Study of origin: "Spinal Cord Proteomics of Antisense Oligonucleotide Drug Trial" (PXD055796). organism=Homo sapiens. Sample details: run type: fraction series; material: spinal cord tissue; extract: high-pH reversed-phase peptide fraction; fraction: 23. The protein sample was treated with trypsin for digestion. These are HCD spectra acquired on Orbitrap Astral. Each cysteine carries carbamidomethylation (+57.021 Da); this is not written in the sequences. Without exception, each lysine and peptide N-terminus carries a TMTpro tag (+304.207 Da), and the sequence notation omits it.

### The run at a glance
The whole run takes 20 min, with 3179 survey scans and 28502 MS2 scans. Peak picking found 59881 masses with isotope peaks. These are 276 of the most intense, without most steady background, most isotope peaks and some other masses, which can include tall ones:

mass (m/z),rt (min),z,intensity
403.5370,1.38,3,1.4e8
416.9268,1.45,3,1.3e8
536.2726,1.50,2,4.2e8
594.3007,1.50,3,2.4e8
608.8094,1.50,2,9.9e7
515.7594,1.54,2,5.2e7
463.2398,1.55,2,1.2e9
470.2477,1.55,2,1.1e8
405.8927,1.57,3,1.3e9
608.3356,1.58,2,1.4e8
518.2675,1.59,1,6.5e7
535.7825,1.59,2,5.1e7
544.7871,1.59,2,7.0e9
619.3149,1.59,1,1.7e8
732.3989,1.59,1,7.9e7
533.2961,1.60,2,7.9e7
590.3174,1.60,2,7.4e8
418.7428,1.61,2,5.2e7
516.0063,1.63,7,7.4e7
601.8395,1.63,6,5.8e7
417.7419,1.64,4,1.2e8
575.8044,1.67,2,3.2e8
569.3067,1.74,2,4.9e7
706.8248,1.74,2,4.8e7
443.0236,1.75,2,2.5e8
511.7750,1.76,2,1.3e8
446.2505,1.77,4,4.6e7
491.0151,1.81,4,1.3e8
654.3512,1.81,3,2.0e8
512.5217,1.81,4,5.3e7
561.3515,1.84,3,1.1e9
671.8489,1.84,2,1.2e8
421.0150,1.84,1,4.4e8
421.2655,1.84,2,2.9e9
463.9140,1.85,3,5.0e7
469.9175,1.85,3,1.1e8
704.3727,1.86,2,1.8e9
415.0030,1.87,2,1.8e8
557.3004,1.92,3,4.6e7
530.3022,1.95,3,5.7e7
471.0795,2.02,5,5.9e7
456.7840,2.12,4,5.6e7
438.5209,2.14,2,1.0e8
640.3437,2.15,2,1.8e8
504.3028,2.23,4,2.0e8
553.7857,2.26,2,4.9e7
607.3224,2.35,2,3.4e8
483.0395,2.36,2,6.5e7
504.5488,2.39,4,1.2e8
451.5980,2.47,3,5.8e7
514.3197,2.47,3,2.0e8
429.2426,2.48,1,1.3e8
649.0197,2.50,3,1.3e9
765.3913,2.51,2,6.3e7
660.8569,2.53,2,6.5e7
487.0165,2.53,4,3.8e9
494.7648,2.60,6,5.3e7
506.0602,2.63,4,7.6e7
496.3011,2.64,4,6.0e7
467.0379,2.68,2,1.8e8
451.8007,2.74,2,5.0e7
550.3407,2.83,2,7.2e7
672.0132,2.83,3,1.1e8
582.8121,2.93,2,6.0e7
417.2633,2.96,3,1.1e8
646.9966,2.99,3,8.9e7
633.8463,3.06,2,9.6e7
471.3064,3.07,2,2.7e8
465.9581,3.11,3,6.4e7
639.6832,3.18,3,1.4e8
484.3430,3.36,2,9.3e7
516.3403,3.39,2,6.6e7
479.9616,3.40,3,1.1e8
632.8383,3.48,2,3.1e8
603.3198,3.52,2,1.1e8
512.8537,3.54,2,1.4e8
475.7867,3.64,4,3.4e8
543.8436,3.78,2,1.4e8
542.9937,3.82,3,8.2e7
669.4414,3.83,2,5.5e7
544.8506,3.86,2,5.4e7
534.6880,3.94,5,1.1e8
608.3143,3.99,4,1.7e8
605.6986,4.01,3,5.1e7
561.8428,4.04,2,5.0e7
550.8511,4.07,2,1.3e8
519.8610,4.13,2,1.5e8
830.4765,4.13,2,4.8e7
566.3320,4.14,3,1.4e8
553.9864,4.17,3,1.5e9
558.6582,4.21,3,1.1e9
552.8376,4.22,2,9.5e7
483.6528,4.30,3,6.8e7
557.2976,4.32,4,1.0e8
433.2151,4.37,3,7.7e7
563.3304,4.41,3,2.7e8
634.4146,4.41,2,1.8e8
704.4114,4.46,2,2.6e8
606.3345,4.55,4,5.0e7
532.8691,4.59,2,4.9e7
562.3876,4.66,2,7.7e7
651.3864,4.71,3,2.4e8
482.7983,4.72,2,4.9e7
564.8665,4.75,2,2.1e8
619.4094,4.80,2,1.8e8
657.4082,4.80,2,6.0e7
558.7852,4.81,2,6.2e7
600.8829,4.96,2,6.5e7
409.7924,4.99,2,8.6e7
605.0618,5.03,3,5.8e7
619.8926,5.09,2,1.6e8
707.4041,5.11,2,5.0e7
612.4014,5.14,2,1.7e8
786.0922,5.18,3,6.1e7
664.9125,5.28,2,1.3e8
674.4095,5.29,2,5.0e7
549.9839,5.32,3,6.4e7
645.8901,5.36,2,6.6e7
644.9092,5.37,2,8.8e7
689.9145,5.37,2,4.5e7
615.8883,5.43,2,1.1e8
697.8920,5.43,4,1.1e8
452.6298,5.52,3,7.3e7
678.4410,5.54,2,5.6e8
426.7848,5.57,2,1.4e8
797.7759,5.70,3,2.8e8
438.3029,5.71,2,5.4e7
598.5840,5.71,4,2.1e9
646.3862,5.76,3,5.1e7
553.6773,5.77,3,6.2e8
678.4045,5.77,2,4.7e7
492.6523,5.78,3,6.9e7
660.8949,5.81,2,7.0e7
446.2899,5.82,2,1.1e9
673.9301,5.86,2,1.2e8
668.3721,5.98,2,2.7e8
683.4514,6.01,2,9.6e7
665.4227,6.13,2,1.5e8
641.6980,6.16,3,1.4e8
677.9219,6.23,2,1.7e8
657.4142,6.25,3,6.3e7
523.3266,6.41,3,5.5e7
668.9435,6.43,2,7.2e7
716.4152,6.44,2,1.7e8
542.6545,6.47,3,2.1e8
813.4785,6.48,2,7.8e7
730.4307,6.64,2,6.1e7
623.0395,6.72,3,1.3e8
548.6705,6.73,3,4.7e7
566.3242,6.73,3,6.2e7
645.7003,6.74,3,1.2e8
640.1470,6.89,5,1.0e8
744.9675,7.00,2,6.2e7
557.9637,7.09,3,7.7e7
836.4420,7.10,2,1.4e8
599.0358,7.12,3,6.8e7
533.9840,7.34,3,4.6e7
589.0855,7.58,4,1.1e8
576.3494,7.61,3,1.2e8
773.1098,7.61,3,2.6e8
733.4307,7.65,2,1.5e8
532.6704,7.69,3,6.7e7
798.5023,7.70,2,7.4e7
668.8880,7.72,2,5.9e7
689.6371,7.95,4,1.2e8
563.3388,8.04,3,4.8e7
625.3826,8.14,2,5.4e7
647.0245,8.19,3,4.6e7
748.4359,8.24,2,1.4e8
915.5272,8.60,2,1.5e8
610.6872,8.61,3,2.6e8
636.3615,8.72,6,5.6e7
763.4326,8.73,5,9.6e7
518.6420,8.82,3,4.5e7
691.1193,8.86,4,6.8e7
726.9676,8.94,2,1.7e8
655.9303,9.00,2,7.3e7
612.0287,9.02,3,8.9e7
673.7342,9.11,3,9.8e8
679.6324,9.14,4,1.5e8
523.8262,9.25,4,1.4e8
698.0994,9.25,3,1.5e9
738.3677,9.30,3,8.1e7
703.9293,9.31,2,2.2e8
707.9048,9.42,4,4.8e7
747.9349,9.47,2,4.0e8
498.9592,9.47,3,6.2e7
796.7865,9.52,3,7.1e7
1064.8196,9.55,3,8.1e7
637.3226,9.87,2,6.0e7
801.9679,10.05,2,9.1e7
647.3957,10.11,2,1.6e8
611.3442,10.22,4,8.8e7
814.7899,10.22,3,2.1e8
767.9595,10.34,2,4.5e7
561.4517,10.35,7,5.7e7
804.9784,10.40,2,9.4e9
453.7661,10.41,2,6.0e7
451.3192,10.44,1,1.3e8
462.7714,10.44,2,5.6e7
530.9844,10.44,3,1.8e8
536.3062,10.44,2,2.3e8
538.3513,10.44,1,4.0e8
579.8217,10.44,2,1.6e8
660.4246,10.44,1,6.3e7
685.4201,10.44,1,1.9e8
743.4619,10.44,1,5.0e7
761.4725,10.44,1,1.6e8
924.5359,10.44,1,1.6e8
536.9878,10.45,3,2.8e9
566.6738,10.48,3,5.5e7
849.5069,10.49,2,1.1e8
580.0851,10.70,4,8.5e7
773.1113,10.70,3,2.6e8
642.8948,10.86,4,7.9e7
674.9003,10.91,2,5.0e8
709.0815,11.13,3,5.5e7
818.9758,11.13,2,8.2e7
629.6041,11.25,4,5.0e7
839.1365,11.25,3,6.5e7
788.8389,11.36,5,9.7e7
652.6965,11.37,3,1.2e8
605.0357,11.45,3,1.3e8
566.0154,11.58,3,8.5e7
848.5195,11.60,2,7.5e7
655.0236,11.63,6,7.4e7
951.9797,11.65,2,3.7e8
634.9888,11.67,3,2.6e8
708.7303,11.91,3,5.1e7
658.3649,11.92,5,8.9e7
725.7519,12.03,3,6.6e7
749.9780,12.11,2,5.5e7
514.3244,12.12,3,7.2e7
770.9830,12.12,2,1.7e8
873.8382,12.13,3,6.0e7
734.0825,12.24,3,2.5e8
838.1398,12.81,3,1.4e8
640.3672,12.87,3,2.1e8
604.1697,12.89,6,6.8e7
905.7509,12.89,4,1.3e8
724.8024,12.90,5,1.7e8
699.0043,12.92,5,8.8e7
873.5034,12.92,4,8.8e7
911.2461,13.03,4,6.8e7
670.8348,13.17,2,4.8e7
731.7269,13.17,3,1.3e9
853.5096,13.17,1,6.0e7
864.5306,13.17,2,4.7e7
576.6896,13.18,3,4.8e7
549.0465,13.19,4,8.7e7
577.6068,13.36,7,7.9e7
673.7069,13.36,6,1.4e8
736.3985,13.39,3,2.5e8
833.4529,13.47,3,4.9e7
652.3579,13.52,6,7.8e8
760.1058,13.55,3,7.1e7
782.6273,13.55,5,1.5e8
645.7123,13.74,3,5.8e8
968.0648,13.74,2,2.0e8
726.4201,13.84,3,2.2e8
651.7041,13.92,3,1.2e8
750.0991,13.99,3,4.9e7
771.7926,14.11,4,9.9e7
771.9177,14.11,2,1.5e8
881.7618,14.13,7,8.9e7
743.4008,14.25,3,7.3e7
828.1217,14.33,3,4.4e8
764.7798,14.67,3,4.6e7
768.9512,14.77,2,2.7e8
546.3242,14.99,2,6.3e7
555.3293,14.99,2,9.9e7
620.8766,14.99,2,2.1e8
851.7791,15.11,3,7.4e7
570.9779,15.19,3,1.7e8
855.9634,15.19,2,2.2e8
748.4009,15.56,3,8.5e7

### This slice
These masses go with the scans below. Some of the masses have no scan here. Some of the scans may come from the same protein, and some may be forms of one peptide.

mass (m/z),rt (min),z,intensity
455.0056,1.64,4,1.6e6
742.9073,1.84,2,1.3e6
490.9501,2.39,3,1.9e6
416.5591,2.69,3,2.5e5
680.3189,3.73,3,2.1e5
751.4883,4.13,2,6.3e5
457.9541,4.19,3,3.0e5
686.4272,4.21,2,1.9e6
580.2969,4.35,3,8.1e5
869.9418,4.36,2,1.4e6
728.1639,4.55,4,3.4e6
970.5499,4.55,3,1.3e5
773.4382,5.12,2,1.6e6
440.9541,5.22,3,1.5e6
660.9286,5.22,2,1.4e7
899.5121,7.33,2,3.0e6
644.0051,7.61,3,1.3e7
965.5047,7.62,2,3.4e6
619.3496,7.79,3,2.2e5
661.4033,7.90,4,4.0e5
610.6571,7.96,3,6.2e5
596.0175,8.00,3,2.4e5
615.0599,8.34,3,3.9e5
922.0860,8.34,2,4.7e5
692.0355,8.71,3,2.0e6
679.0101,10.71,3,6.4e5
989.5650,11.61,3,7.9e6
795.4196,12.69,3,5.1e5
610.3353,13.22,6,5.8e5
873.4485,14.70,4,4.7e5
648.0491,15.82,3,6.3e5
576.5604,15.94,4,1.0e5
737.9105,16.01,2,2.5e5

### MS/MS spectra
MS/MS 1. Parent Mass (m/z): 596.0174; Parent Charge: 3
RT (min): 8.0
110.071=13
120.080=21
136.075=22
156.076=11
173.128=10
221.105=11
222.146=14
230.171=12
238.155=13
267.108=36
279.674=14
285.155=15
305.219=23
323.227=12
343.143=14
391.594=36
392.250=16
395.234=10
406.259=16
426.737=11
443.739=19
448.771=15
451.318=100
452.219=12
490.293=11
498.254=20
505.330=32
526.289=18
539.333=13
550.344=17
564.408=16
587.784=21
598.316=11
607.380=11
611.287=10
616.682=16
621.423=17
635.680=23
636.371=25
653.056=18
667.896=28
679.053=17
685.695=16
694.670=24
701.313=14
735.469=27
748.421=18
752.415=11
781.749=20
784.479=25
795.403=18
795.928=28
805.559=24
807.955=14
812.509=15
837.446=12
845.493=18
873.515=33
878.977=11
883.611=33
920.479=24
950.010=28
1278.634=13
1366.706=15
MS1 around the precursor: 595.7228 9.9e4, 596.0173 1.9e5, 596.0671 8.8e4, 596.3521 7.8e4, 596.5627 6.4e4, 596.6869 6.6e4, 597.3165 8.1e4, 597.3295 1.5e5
Peak annotations: 451.318 = y1, 564.408 = y2, 621.423 = y3, 735.469 = y4, 392.250 = b1, 505.330 = b2, 636.371 = b3, 837.446 = b5, 920.479 = b6-H2O, 285.155 = internal ING
Interpretation: SLMNSTINGIK, 0.99

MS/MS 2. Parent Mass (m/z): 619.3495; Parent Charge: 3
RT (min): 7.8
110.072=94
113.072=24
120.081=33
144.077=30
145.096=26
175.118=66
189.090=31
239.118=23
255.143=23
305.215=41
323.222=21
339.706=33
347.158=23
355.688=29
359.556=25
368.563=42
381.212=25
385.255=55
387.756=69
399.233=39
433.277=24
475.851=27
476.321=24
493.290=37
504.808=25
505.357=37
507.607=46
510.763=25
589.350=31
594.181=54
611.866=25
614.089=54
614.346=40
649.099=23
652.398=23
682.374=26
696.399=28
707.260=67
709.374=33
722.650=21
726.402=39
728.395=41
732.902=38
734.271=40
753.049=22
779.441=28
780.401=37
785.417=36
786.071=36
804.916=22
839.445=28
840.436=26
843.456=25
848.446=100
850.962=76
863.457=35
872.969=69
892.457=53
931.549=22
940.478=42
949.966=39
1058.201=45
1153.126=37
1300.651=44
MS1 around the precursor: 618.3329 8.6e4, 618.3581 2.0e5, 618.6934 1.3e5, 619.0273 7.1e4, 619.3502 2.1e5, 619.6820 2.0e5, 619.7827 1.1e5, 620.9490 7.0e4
Peak annotations: 175.118 = y1, 385.255 = y3, 682.374 = y11^2+, 732.902 = y12^2+, 493.290 = b2, 709.374 = b4, 780.401 = b5, 931.549 = y7-NH3, 120.081 = imm(F), 305.215 = whole tag
Interpretation: STSEAQFFLRPLR, 0.90

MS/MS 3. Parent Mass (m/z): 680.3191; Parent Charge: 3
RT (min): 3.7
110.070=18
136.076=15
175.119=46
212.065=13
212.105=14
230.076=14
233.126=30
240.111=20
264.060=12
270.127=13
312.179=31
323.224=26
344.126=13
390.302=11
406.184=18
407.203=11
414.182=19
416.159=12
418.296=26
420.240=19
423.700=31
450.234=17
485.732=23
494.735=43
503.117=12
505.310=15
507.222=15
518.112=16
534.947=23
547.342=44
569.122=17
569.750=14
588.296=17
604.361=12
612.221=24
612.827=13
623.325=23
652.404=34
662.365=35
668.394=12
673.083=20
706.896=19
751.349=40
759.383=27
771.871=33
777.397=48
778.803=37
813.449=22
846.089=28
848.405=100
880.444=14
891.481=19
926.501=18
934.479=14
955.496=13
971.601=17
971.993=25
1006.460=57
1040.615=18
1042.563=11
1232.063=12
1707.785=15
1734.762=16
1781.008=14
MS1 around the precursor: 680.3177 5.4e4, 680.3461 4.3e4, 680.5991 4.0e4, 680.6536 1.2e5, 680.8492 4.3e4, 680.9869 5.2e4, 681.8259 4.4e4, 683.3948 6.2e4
Peak annotations: 175.119 = y1, 312.179 = y2, 588.296 = y4, 751.349 = y5, 848.405 = y6, 418.296 = b1, 547.342 = b2, 662.365 = b3, 777.397 = b4, 1006.460 = b6, 212.105 = y3-H2O^2+, 759.383 = b4-H2O, 390.302 = a1, 110.070 = imm(H), 136.076 = imm(Y)
Interpretation: IEDDNDNAPYFEHR, 0.99

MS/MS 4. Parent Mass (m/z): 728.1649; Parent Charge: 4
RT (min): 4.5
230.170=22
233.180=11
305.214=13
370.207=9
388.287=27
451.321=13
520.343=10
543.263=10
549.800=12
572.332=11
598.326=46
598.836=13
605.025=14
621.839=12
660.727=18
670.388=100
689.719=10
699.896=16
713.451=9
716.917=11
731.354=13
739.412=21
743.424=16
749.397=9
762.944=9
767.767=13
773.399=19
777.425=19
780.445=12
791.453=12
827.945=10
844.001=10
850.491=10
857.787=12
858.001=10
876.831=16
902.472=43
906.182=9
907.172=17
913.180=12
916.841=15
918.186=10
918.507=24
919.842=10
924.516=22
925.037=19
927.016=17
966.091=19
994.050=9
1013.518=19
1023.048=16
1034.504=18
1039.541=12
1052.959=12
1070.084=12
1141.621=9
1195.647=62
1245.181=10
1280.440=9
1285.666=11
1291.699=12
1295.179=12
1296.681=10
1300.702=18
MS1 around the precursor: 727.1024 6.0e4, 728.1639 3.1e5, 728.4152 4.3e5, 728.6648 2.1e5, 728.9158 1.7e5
Peak annotations: 451.321 = y1, 739.412 = y4, 370.207 = y4^2+, 902.472 = y5, 549.800 = y7^2+, 1195.647 = b5, 598.326 = b5^2+, 858.001 = b7^2+, 572.332 = b7^3+, 743.424 = b12^3+, 1141.621 = b13-NH3^2+, 305.214 = whole tag
Interpretation: MKPDDSKPPVYGACK, 0.99

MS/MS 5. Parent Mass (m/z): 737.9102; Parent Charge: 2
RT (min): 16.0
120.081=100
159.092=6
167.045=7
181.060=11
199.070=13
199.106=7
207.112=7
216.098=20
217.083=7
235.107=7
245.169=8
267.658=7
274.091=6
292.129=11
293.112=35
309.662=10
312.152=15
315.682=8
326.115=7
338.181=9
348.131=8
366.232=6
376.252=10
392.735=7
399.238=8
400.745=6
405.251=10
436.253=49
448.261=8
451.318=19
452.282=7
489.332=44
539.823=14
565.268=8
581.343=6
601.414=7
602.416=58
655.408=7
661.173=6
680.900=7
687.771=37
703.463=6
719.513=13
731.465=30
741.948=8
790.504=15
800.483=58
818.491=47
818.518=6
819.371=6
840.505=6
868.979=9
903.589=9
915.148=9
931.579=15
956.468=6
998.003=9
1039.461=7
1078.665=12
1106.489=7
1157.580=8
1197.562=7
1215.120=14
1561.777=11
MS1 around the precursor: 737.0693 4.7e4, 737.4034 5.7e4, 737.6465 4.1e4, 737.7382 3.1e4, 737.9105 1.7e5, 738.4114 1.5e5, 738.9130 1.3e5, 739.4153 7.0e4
Peak annotations: 376.252 = b1, 489.332 = b2, 602.416 = b3, 731.465 = b4, 818.491 = b5, 931.579 = b6, 1078.665 = b7, 292.129 = y2-H2O, 293.112 = y2-NH3, 800.483 = b5-H2O, 703.463 = a4, 790.504 = a5, 903.589 = a6, 199.070 = internal ES-H2O, 207.112 = internal FS-CO, 216.098 = internal SQ, 217.083 = internal ES, 235.107 = internal FS, 120.081 = imm(F)
Interpretation: AILESLFSQY, 0.99

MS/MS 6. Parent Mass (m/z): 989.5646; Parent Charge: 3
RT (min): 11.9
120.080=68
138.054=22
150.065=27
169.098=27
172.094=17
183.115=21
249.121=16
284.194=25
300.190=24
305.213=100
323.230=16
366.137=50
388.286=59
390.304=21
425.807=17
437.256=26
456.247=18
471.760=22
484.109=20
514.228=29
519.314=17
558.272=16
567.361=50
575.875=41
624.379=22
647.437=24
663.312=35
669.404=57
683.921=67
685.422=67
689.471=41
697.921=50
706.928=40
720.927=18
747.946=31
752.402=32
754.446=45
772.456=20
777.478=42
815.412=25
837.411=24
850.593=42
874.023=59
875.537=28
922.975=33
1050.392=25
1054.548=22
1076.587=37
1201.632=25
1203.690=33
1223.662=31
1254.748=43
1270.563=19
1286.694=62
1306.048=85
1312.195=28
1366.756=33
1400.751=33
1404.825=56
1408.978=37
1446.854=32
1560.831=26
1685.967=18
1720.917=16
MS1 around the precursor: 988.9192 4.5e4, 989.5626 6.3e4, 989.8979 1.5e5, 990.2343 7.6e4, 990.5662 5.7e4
Peak annotations: 685.422 = y3, 850.593 = b2, 425.807 = b2^2+, 567.361 = b5^2+, 624.379 = b6^2+, 697.921 = b7^2+, 1685.967 = b9, 1076.587 = b14-NH3^2+, 390.304 = a1, 120.080 = imm(F), 305.213 = whole tag
Interpretation: LKDPANFQYPAESVLAYK, 0.90

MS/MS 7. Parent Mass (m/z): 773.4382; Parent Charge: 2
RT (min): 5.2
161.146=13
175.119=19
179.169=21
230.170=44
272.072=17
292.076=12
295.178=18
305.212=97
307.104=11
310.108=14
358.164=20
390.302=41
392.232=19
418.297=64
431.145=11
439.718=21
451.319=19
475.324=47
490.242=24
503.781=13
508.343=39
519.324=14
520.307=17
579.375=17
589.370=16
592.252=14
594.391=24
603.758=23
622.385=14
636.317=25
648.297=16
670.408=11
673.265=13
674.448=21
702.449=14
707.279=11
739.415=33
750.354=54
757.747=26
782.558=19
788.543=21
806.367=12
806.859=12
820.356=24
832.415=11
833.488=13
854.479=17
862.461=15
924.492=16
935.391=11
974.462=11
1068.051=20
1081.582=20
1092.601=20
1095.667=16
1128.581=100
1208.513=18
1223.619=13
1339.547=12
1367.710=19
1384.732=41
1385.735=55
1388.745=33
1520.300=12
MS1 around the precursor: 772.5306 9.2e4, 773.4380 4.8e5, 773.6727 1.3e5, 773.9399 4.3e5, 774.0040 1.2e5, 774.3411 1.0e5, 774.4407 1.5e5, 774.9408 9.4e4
Peak annotations: 451.319 = y1, 508.343 = y2, 579.375 = y3, 739.415 = y4, 924.492 = y6, 1128.581 = y8, 418.297 = b1, 475.324 = b2, 622.385 = b3, 390.302 = a1, 594.391 = a3, 305.212 = whole tag
Interpretation: IGFGQCAGK, 0.99

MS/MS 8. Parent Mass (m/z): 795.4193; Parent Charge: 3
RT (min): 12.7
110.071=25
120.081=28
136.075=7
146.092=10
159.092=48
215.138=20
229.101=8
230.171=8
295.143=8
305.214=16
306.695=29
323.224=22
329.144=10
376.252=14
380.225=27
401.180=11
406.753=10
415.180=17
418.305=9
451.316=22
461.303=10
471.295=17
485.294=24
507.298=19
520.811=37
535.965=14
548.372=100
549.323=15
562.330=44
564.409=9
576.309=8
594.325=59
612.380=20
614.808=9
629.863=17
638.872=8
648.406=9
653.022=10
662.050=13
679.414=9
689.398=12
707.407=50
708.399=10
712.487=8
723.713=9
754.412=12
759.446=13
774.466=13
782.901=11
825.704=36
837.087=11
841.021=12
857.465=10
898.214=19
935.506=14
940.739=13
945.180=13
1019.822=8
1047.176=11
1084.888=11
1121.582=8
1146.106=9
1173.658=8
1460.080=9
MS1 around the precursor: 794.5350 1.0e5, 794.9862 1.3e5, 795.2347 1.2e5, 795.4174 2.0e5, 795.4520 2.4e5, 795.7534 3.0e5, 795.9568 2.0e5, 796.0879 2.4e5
Peak annotations: 451.316 = y1, 548.372 = y2, 708.399 = y3, 376.252 = b1, 507.298 = b2, 594.325 = b3, 707.407 = b4, 935.506 = b6, 1121.582 = b7, 576.309 = b3-H2O, 689.398 = b4-H2O, 679.414 = a4, 329.144 = internal VDN, 401.180 = internal WVD, 415.180 = internal PMW, 159.092 = imm(W), 305.214 = whole tag
Interpretation: AMSIPMWVDNVQCPK, 0.99

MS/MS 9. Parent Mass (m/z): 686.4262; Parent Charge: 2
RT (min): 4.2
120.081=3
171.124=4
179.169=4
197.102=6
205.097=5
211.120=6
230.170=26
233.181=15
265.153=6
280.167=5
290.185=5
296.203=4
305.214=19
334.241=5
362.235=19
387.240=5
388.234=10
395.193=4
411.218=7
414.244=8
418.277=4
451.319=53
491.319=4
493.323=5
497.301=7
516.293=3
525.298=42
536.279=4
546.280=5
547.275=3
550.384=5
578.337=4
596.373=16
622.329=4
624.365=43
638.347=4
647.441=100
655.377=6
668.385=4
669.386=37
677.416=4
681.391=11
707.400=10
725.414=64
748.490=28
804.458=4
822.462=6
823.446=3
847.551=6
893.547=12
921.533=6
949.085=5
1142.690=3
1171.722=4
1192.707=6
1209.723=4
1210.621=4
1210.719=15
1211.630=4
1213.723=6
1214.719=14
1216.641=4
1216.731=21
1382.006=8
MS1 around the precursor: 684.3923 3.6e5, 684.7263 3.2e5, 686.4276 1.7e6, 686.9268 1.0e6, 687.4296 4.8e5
Peak annotations: 451.319 = y1, 550.384 = y2, 647.441 = y3, 748.490 = y4, 847.551 = y5, 362.235 = b1, 525.298 = b2, 624.365 = b3, 725.414 = b4, 822.462 = b5, 921.533 = b6, 707.400 = b4-H2O, 804.458 = b5-H2O, 334.241 = a1, 497.301 = a2, 596.373 = a3, 677.416 = prec-H2O^2+, 305.214 = whole tag
Interpretation: GYVTPVK, 0.99

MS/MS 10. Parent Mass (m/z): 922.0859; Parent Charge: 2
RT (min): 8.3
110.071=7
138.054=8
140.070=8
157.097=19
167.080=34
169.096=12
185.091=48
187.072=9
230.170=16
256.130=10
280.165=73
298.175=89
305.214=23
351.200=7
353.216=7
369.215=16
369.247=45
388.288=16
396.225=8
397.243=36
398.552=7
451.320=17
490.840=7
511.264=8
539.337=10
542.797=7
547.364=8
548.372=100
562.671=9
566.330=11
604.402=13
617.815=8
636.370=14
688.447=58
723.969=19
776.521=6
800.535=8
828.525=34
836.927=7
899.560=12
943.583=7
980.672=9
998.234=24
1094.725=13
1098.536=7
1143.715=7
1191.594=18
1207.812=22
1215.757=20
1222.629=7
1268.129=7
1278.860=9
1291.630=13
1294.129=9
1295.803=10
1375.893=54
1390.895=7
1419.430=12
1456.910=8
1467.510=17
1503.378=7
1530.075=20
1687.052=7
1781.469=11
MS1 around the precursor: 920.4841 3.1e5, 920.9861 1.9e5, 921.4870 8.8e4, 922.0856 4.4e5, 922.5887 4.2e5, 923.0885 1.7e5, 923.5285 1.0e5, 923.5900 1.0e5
Peak annotations: 451.320 = y1, 548.372 = y2, 980.672 = y3, 1094.725 = y4, 1207.812 = y5, 604.402 = y5^2+, 636.370 = b3, 1295.803 = b6, 1390.895 = y7-NH3, 305.214 = whole tag
Interpretation: MSLLNKPK, 0.98

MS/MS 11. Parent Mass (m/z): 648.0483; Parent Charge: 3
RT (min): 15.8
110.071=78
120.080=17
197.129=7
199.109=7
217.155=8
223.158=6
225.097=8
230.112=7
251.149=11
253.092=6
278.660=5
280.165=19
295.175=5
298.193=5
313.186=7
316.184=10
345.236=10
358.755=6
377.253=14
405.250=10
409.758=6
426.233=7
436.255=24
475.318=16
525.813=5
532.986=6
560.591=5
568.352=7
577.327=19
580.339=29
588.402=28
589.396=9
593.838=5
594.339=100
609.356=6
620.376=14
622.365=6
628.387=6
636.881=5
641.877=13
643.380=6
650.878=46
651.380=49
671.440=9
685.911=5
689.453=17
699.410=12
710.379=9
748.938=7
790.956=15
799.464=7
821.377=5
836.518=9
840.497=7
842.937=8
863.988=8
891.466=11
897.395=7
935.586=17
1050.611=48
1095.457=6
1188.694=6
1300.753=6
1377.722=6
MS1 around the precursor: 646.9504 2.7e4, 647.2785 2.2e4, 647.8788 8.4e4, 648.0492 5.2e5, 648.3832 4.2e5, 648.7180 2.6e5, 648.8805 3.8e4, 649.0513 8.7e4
Peak annotations: 217.155 = y2, 790.956 = y14^2+, 475.318 = b2, 588.402 = b3, 689.453 = b4, 836.518 = b5, 935.586 = b6, 1050.611 = b7, 594.339 = b8^2+, 1300.753 = b9, 650.878 = b9^2+, 699.410 = b10^2+, 748.938 = b11^2+, 799.464 = b12^2+, 671.440 = b4-H2O, 641.877 = b9-H2O^2+, 197.129 = internal PV, 225.097 = internal DH-CO, 230.112 = internal TQ, 251.149 = internal HL, 253.092 = internal DH, 426.233 = internal PVTQ, 110.071 = imm(H), 120.080 = imm(F), 651.380 = b9^2+ M+1
Interpretation: GLLTFVDHLPVTQVV, 0.99

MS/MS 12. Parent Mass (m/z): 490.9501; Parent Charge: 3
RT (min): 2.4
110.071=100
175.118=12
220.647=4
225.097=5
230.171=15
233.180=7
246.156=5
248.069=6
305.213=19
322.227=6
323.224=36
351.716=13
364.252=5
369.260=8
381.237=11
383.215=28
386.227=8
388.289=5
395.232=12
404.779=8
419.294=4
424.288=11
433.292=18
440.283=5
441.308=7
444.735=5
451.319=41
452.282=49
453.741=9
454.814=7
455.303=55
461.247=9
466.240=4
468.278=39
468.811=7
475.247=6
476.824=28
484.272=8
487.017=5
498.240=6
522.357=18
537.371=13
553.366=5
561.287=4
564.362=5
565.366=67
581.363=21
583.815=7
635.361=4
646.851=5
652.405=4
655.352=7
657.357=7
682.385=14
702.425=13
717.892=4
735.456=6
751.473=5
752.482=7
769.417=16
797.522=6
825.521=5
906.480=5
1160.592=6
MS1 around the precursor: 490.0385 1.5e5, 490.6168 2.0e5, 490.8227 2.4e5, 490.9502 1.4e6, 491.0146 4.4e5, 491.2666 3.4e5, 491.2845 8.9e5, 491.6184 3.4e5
Peak annotations: 451.319 = y1, 522.357 = y2, 682.385 = y3, 769.417 = y4, 906.480 = y5, 453.741 = y5^2+, 452.282 = b1, 565.366 = b2, 702.425 = b3, 351.716 = b3^2+, 395.232 = b4^2+, 475.247 = b5^2+, 444.735 = y5-H2O^2+, 386.227 = b4-H2O^2+, 466.240 = b5-H2O^2+, 424.288 = a1, 537.371 = a2, 225.097 = internal HS, 248.069 = internal SC, 110.071 = imm(H), 305.213 = whole tag
Interpretation: FIHSCAK, 0.99

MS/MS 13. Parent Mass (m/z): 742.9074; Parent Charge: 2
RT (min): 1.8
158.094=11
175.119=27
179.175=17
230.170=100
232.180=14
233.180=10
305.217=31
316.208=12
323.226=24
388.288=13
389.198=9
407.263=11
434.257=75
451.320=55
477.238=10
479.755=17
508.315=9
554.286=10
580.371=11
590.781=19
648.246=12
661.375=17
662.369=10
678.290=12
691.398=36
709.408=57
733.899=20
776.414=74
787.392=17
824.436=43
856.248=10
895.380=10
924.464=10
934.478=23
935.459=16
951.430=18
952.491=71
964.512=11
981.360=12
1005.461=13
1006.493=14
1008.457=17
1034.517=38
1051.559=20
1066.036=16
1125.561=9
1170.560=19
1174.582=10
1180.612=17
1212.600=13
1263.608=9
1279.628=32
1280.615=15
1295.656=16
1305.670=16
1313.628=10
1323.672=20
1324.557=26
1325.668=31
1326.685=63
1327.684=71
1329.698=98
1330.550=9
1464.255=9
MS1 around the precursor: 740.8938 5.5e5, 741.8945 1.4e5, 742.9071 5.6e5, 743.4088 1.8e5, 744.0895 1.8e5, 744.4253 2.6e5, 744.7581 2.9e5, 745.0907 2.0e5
Peak annotations: 451.320 = y1, 580.371 = y2, 709.408 = y3, 824.436 = y4, 952.491 = y5, 1051.559 = y6, 434.257 = b1, 661.375 = b3, 776.414 = b4, 691.398 = y3-H2O, 934.478 = y5-H2O, 935.459 = y5-NH3, 733.899 = prec-H2O^2+, 305.217 = whole tag
Interpretation: EVQDEEK, 0.99

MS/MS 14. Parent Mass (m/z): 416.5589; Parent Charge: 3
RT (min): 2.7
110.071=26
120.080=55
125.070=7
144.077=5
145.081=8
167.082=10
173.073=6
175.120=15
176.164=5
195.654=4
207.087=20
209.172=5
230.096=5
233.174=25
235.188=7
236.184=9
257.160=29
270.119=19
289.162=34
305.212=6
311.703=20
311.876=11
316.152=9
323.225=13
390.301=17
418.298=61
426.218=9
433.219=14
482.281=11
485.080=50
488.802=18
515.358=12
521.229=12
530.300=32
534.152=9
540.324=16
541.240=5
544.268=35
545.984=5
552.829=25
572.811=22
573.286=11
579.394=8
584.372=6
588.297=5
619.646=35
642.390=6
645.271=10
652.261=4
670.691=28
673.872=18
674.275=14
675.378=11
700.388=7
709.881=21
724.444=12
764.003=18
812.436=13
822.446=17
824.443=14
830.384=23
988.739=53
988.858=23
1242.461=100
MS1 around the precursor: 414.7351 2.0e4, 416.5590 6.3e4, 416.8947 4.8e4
Peak annotations: 175.120 = y1, 289.162 = y3, 426.218 = y4, 573.286 = y5, 830.384 = y7, 418.298 = b1, 515.358 = b2, 675.378 = b3, 822.446 = b4, 390.301 = a1, 110.071 = imm(H), 120.080 = imm(F), 305.212 = whole tag
Interpretation: LPCFHGGR, 0.98

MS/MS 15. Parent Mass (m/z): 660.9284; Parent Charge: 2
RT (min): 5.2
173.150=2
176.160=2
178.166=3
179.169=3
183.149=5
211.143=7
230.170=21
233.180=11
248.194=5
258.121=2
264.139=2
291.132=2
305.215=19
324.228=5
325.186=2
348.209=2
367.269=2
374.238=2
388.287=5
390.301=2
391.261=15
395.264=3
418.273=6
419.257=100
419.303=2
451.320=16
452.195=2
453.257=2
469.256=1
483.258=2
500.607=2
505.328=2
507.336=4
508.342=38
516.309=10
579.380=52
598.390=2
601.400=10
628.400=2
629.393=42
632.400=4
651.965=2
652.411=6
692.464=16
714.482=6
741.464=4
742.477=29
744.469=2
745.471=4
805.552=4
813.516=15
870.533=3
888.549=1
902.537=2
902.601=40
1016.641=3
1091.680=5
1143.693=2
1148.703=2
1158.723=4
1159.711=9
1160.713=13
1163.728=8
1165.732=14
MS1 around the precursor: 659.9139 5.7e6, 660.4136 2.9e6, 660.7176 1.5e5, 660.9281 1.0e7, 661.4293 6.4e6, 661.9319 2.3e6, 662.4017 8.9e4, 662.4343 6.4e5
Peak annotations: 451.320 = y1, 508.342 = y2, 579.380 = y3, 692.464 = y4, 805.552 = y5, 902.601 = y6, 419.257 = b1, 516.309 = b2, 629.393 = b3, 742.477 = b4, 813.516 = b5, 870.533 = b6, 391.261 = a1, 601.400 = a3, 714.482 = a4, 652.411 = prec-NH3^2+, 183.149 = internal PL-CO, 211.143 = internal PL, 324.228 = internal PLI, 395.264 = internal PLIA, 305.215 = whole tag
Interpretation: NPLIAGK, 0.99

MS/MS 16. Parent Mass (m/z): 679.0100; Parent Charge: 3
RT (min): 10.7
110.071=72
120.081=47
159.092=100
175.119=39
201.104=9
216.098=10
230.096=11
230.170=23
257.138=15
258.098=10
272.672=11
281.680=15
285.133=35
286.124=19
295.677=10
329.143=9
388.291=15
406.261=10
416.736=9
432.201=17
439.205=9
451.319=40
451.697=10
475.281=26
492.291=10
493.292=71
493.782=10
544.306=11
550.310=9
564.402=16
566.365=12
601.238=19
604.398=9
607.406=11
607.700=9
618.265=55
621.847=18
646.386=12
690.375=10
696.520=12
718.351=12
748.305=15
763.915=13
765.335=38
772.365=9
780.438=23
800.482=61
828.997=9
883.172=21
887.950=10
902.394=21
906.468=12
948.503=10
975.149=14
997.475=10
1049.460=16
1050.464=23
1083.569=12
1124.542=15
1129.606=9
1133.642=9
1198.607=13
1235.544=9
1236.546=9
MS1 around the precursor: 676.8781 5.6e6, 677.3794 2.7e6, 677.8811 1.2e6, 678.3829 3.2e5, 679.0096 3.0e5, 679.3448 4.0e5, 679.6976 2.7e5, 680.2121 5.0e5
Peak annotations: 175.119 = y1, 618.265 = y5, 765.335 = y6, 902.394 = y7, 451.697 = y7^2+, 1049.460 = y8, 1235.544 = y9, 406.261 = b1, 493.292 = b2, 800.482 = b5, 1133.642 = b7, 601.238 = y5-NH3, 748.305 = y6-NH3, 475.281 = b2-H2O, 257.138 = internal FH-CO, 285.133 = internal FH, 432.201 = internal FHF, 110.071 = imm(H), 120.081 = imm(F), 159.092 = imm(W), 1236.546 = y9 M+1
Interpretation: TSPPLWFHFPCADR, 0.99

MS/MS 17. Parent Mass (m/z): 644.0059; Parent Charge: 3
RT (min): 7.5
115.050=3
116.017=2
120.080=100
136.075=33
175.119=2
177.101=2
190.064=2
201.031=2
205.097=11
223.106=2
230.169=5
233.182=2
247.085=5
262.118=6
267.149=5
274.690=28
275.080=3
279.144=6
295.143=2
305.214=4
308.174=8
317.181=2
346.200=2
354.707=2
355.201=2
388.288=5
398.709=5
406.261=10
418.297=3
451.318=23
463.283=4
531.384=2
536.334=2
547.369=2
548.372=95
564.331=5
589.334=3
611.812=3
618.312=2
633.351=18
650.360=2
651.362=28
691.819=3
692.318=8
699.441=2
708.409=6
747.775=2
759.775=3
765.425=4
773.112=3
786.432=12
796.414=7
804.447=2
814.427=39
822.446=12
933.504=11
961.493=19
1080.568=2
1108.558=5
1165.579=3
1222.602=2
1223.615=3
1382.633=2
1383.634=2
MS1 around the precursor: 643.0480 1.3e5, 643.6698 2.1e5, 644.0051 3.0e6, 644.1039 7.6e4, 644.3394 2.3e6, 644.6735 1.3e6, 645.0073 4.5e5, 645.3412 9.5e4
Peak annotations: 451.318 = y1, 548.372 = y2, 274.690 = y2^2+, 708.409 = y3, 354.707 = y3^2+, 765.425 = y4, 822.446 = y5, 406.261 = b1, 463.283 = b2, 564.331 = b3, 651.362 = b4, 814.427 = b5, 961.493 = b6, 1108.558 = b7, 1165.579 = b8, 1222.602 = b9, 1382.633 = b10, 633.351 = b4-H2O, 796.414 = b5-H2O, 536.334 = a3, 786.432 = a5, 933.504 = a6, 1080.568 = a7, 115.050 = internal GG, 177.101 = internal FG-CO, 205.097 = internal FG, 262.118 = internal FGG, 267.149 = internal FF-CO, 275.080 = internal GGC, 295.143 = internal FF, 120.080 = imm(F), 136.075 = imm(Y), 305.214 = whole tag, 1223.615 = b9 M+1, 1383.634 = b10 M+1
Interpretation: TGTSYFFGGCPK, 0.99

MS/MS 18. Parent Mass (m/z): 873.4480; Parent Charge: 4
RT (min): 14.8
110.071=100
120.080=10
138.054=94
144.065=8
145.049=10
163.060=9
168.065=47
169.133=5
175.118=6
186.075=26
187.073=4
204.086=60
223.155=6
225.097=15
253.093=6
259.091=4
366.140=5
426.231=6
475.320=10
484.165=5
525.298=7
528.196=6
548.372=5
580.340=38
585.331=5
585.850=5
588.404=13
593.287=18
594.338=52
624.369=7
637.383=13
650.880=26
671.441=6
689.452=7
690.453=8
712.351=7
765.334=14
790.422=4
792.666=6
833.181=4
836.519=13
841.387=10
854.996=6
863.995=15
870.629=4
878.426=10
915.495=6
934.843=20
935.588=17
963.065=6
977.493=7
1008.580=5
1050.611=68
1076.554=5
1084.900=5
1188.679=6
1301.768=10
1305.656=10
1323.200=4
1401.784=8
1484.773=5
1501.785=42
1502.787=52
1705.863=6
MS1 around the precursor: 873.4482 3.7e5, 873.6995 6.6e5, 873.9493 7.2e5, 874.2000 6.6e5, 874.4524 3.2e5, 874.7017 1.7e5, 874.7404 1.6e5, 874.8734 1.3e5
Peak annotations: no assignments
Interpretation: none found

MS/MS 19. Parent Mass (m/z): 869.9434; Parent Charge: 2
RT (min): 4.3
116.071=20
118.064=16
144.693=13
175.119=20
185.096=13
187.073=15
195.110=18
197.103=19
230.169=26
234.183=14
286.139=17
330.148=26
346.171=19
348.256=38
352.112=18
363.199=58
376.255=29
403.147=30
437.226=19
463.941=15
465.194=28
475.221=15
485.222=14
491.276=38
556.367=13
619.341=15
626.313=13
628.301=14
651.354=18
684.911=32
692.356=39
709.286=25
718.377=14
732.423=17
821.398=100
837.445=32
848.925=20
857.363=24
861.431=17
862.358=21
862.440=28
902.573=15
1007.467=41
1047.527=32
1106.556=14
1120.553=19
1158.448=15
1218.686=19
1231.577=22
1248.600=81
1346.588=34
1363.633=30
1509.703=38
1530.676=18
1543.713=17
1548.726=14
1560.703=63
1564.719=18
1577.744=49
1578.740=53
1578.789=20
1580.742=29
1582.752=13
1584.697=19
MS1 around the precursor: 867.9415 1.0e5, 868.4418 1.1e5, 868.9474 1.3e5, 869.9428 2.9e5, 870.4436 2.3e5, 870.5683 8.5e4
Peak annotations: 175.119 = y1, 363.199 = y3, 692.356 = y6, 821.398 = y7, 1007.467 = y9, 1120.553 = y10, 1248.600 = y11, 1363.633 = y12, 376.255 = b1, 491.276 = b2, 619.341 = b3, 732.423 = b4, 1047.527 = b7, 346.171 = y3-NH3, 475.221 = y4-NH3, 1231.577 = y11-NH3, 1346.588 = y12-NH3, 348.256 = a1, 861.431 = prec-NH3^2+, 187.073 = internal AD, 403.147 = internal ADES
Interpretation: ADQLADESLESTR, 0.99

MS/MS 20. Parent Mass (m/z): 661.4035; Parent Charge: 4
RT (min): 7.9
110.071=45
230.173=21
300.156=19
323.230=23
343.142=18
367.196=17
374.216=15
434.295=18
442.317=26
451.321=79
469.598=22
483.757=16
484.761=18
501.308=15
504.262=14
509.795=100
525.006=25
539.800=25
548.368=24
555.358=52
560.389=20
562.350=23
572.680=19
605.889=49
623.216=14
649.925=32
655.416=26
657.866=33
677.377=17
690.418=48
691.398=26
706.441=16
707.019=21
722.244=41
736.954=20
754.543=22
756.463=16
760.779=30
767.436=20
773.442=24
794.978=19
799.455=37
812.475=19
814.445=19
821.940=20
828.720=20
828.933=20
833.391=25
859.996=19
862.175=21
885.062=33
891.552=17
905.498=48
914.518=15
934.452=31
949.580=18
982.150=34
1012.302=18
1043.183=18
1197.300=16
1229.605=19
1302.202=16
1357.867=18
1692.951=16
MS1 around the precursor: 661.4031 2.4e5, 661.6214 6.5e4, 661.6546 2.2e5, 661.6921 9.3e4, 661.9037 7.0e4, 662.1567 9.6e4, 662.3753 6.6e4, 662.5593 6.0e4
Peak annotations: 451.321 = y1, 442.317 = y2^2+, 555.358 = y4^2+, 605.889 = y5^2+, 655.416 = y6^2+, 756.463 = y8^2+, 562.350 = b3, 690.418 = b4, 905.498 = b6, 434.295 = y1-NH3, 773.442 = b5-H2O
Interpretation: GISQTNLITTVTPEKK, 0.99

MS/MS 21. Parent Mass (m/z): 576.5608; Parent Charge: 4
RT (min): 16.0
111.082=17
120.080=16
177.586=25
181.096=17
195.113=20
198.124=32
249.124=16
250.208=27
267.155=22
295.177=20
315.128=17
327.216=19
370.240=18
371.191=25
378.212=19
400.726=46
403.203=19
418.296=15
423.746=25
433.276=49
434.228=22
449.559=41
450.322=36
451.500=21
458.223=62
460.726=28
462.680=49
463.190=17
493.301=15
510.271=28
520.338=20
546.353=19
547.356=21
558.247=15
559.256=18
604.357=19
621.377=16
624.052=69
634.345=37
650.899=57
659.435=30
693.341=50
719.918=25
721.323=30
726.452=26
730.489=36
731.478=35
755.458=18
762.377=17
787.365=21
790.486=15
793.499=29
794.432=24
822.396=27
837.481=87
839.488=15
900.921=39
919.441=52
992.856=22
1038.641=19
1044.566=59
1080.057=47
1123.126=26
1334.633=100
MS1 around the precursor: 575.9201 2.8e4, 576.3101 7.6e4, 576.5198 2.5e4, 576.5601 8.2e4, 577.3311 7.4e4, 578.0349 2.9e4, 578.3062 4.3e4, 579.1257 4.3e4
Peak annotations: 693.341 = y5, 822.396 = y6, 919.441 = y7, 433.276 = b2, 546.353 = b3, 659.435 = b4, 730.489 = b5, 458.223 = y3-NH3, 721.323 = y11-H2O^2+, 120.080 = imm(F), 547.356 = b3 M+1
Interpretation: AGLLALEFYTPEAFNWR picked at isotope +1, 0.85

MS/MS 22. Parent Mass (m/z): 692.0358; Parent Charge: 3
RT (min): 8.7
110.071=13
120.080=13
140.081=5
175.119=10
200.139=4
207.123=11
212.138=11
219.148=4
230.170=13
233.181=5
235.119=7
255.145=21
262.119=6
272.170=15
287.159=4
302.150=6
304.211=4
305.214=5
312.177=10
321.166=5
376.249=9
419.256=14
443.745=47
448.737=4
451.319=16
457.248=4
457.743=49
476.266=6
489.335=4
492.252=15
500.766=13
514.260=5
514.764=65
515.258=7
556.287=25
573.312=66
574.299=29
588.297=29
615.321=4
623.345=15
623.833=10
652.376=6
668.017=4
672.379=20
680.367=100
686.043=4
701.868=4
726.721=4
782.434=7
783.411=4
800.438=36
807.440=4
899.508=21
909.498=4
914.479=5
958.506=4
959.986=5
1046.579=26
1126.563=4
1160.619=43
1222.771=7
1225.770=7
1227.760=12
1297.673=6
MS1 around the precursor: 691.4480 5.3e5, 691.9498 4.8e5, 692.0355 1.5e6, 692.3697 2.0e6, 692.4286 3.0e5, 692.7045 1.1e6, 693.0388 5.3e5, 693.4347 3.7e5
Peak annotations: 175.119 = y1, 272.170 = y2, 476.266 = y4, 573.312 = y5, 287.159 = y5^2+, 672.379 = y6, 800.438 = y7, 899.508 = y8, 1046.579 = y9, 1160.619 = y10, 1297.673 = y11, 419.256 = b1, 623.345 = b3, 680.367 = b4, 914.479 = b6, 457.743 = b6^2+, 514.764 = b7^2+, 588.297 = b8^2+, 701.868 = b10^2+, 255.145 = y2-NH3, 556.287 = y5-NH3, 783.411 = y7-NH3, 448.737 = b6-H2O^2+, 652.376 = a4, 207.123 = internal PH-CO, 235.119 = internal PH, 262.119 = internal NF, 302.150 = internal PGF, 110.071 = imm(H), 120.080 = imm(F), 305.214 = whole tag
Interpretation: NFGGPHNFVQVPGFPR, 0.99

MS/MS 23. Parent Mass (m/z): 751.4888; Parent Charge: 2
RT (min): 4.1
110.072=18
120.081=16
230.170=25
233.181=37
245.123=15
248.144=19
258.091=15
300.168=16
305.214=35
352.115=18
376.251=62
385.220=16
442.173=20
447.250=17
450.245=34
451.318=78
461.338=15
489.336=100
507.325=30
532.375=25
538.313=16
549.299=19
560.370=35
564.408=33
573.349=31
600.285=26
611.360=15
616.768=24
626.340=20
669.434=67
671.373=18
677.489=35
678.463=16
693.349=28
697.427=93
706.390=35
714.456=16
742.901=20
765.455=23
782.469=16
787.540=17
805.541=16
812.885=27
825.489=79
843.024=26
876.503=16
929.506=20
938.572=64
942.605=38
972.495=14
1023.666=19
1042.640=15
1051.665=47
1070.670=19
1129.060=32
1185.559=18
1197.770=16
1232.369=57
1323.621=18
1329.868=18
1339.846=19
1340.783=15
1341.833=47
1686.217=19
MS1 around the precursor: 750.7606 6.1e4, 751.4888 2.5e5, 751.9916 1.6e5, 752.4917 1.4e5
Peak annotations: 451.318 = y1, 564.408 = y2, 677.489 = y3, 805.541 = y4, 942.605 = y5, 507.325 = y6^2+, 376.251 = b1, 489.336 = b2, 560.370 = b3, 697.427 = b4, 825.489 = b5, 938.572 = b6, 1051.665 = b7, 787.540 = y4-H2O, 461.338 = a2, 532.375 = a3, 669.434 = a4, 1023.666 = a7, 450.245 = internal IAHQ, 110.072 = imm(H), 305.214 = whole tag
Interpretation: AIAHQLIK, 0.99

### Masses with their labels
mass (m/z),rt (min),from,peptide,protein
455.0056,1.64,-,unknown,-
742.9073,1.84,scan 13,EVQDEEK,NQO1
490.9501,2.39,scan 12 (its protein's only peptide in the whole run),FIHSCAK,GNPNAT1 (rests on one peptide)
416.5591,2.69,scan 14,LPCFHGGR,CNTNAP1
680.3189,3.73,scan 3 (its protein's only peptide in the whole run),IEDDNDNAPYFEHR,"DSC1, a contaminant (rests on one peptide)"
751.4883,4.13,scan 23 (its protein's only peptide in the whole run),AIAHQLIK,NUDT12 (rests on one peptide)
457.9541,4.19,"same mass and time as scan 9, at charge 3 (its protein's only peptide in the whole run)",GYVTPVK,CTSK (or a close relative) (rests on one peptide)
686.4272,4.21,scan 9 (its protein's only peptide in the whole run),GYVTPVK,CTSK (or a close relative) (rests on one peptide)
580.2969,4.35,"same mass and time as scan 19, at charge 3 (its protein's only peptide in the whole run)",ADQLADESLESTR,SNAP25 (rests on one peptide)
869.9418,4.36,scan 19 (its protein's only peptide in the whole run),ADQLADESLESTR,SNAP25 (rests on one peptide)
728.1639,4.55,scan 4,MKPDDSKPPVYGACK,FAH
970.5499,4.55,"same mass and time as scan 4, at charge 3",MKPDDSKPPVYGACK,FAH
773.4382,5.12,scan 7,IGFGQCAGK,FAH
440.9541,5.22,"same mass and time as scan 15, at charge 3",NPLIAGK,SNRPD2
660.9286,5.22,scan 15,NPLIAGK,SNRPD2
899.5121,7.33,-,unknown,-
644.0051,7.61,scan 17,TGTSYFFGGCPK,CNTNAP1
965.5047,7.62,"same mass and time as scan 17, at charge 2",TGTSYFFGGCPK,CNTNAP1
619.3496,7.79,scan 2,STSEAQFFLRPLR,CNTNAP1
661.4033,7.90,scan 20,GISQTNLITTVTPEKK,EPB41L3
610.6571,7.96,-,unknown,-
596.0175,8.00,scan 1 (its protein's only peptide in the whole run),SLMNSTINGIK,MYO5C (rests on one peptide)
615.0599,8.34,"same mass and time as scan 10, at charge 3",MSLLNKPK,SNRPD2
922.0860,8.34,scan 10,MSLLNKPK,SNRPD2
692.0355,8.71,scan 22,NFGGPHNFVQVPGFPR,CNTNAP1
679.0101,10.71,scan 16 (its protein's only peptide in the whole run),TSPPLWFHFPCADR,KLHDC9 (rests on one peptide)
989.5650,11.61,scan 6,LKDPANFQYPAESVLAYK,NQO1
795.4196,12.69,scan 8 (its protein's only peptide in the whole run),AMSIPMWVDNVQCPK,CD163 (rests on one peptide)
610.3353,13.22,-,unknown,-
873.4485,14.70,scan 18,unknown,-
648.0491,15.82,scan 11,GLLTFVDHLPVTQVV,CNTNAP1
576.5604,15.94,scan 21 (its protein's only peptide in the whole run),AGLLALEFYTPEAFNWR picked at isotope +1,DPP3 (rests on one peptide)
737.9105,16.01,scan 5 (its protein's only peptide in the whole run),AILESLFSQY,ZZEF1 (rests on one peptide)

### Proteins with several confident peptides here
- Scans 2, 11, 14, 17 and 22: 5 peptides of Contactin-associated protein 1 (CNTNAP1, P78357). These scans cover residues 364-379, 478-489, 744-758, 765-777 and 966-973 of its 1384 residues.
- Scans 4 and 7: 2 peptides of Fumarylacetoacetase (FAH, P16930). These scans cover residues 180-194 and 403-411 of its 419 residues.
- Scans 6 and 13: 2 peptides of NAD(P)H dehydrogenase [quinone] 1 (NQO1, P15559). These scans cover residues 60-77 and 242-248 of its 274 residues.
- Scans 10 and 15: 2 peptides of Small nuclear ribonucleoprotein Sm D2 (SNRPD2, P62316). These scans cover residues 1-8 and 112-118 of its 118 residues.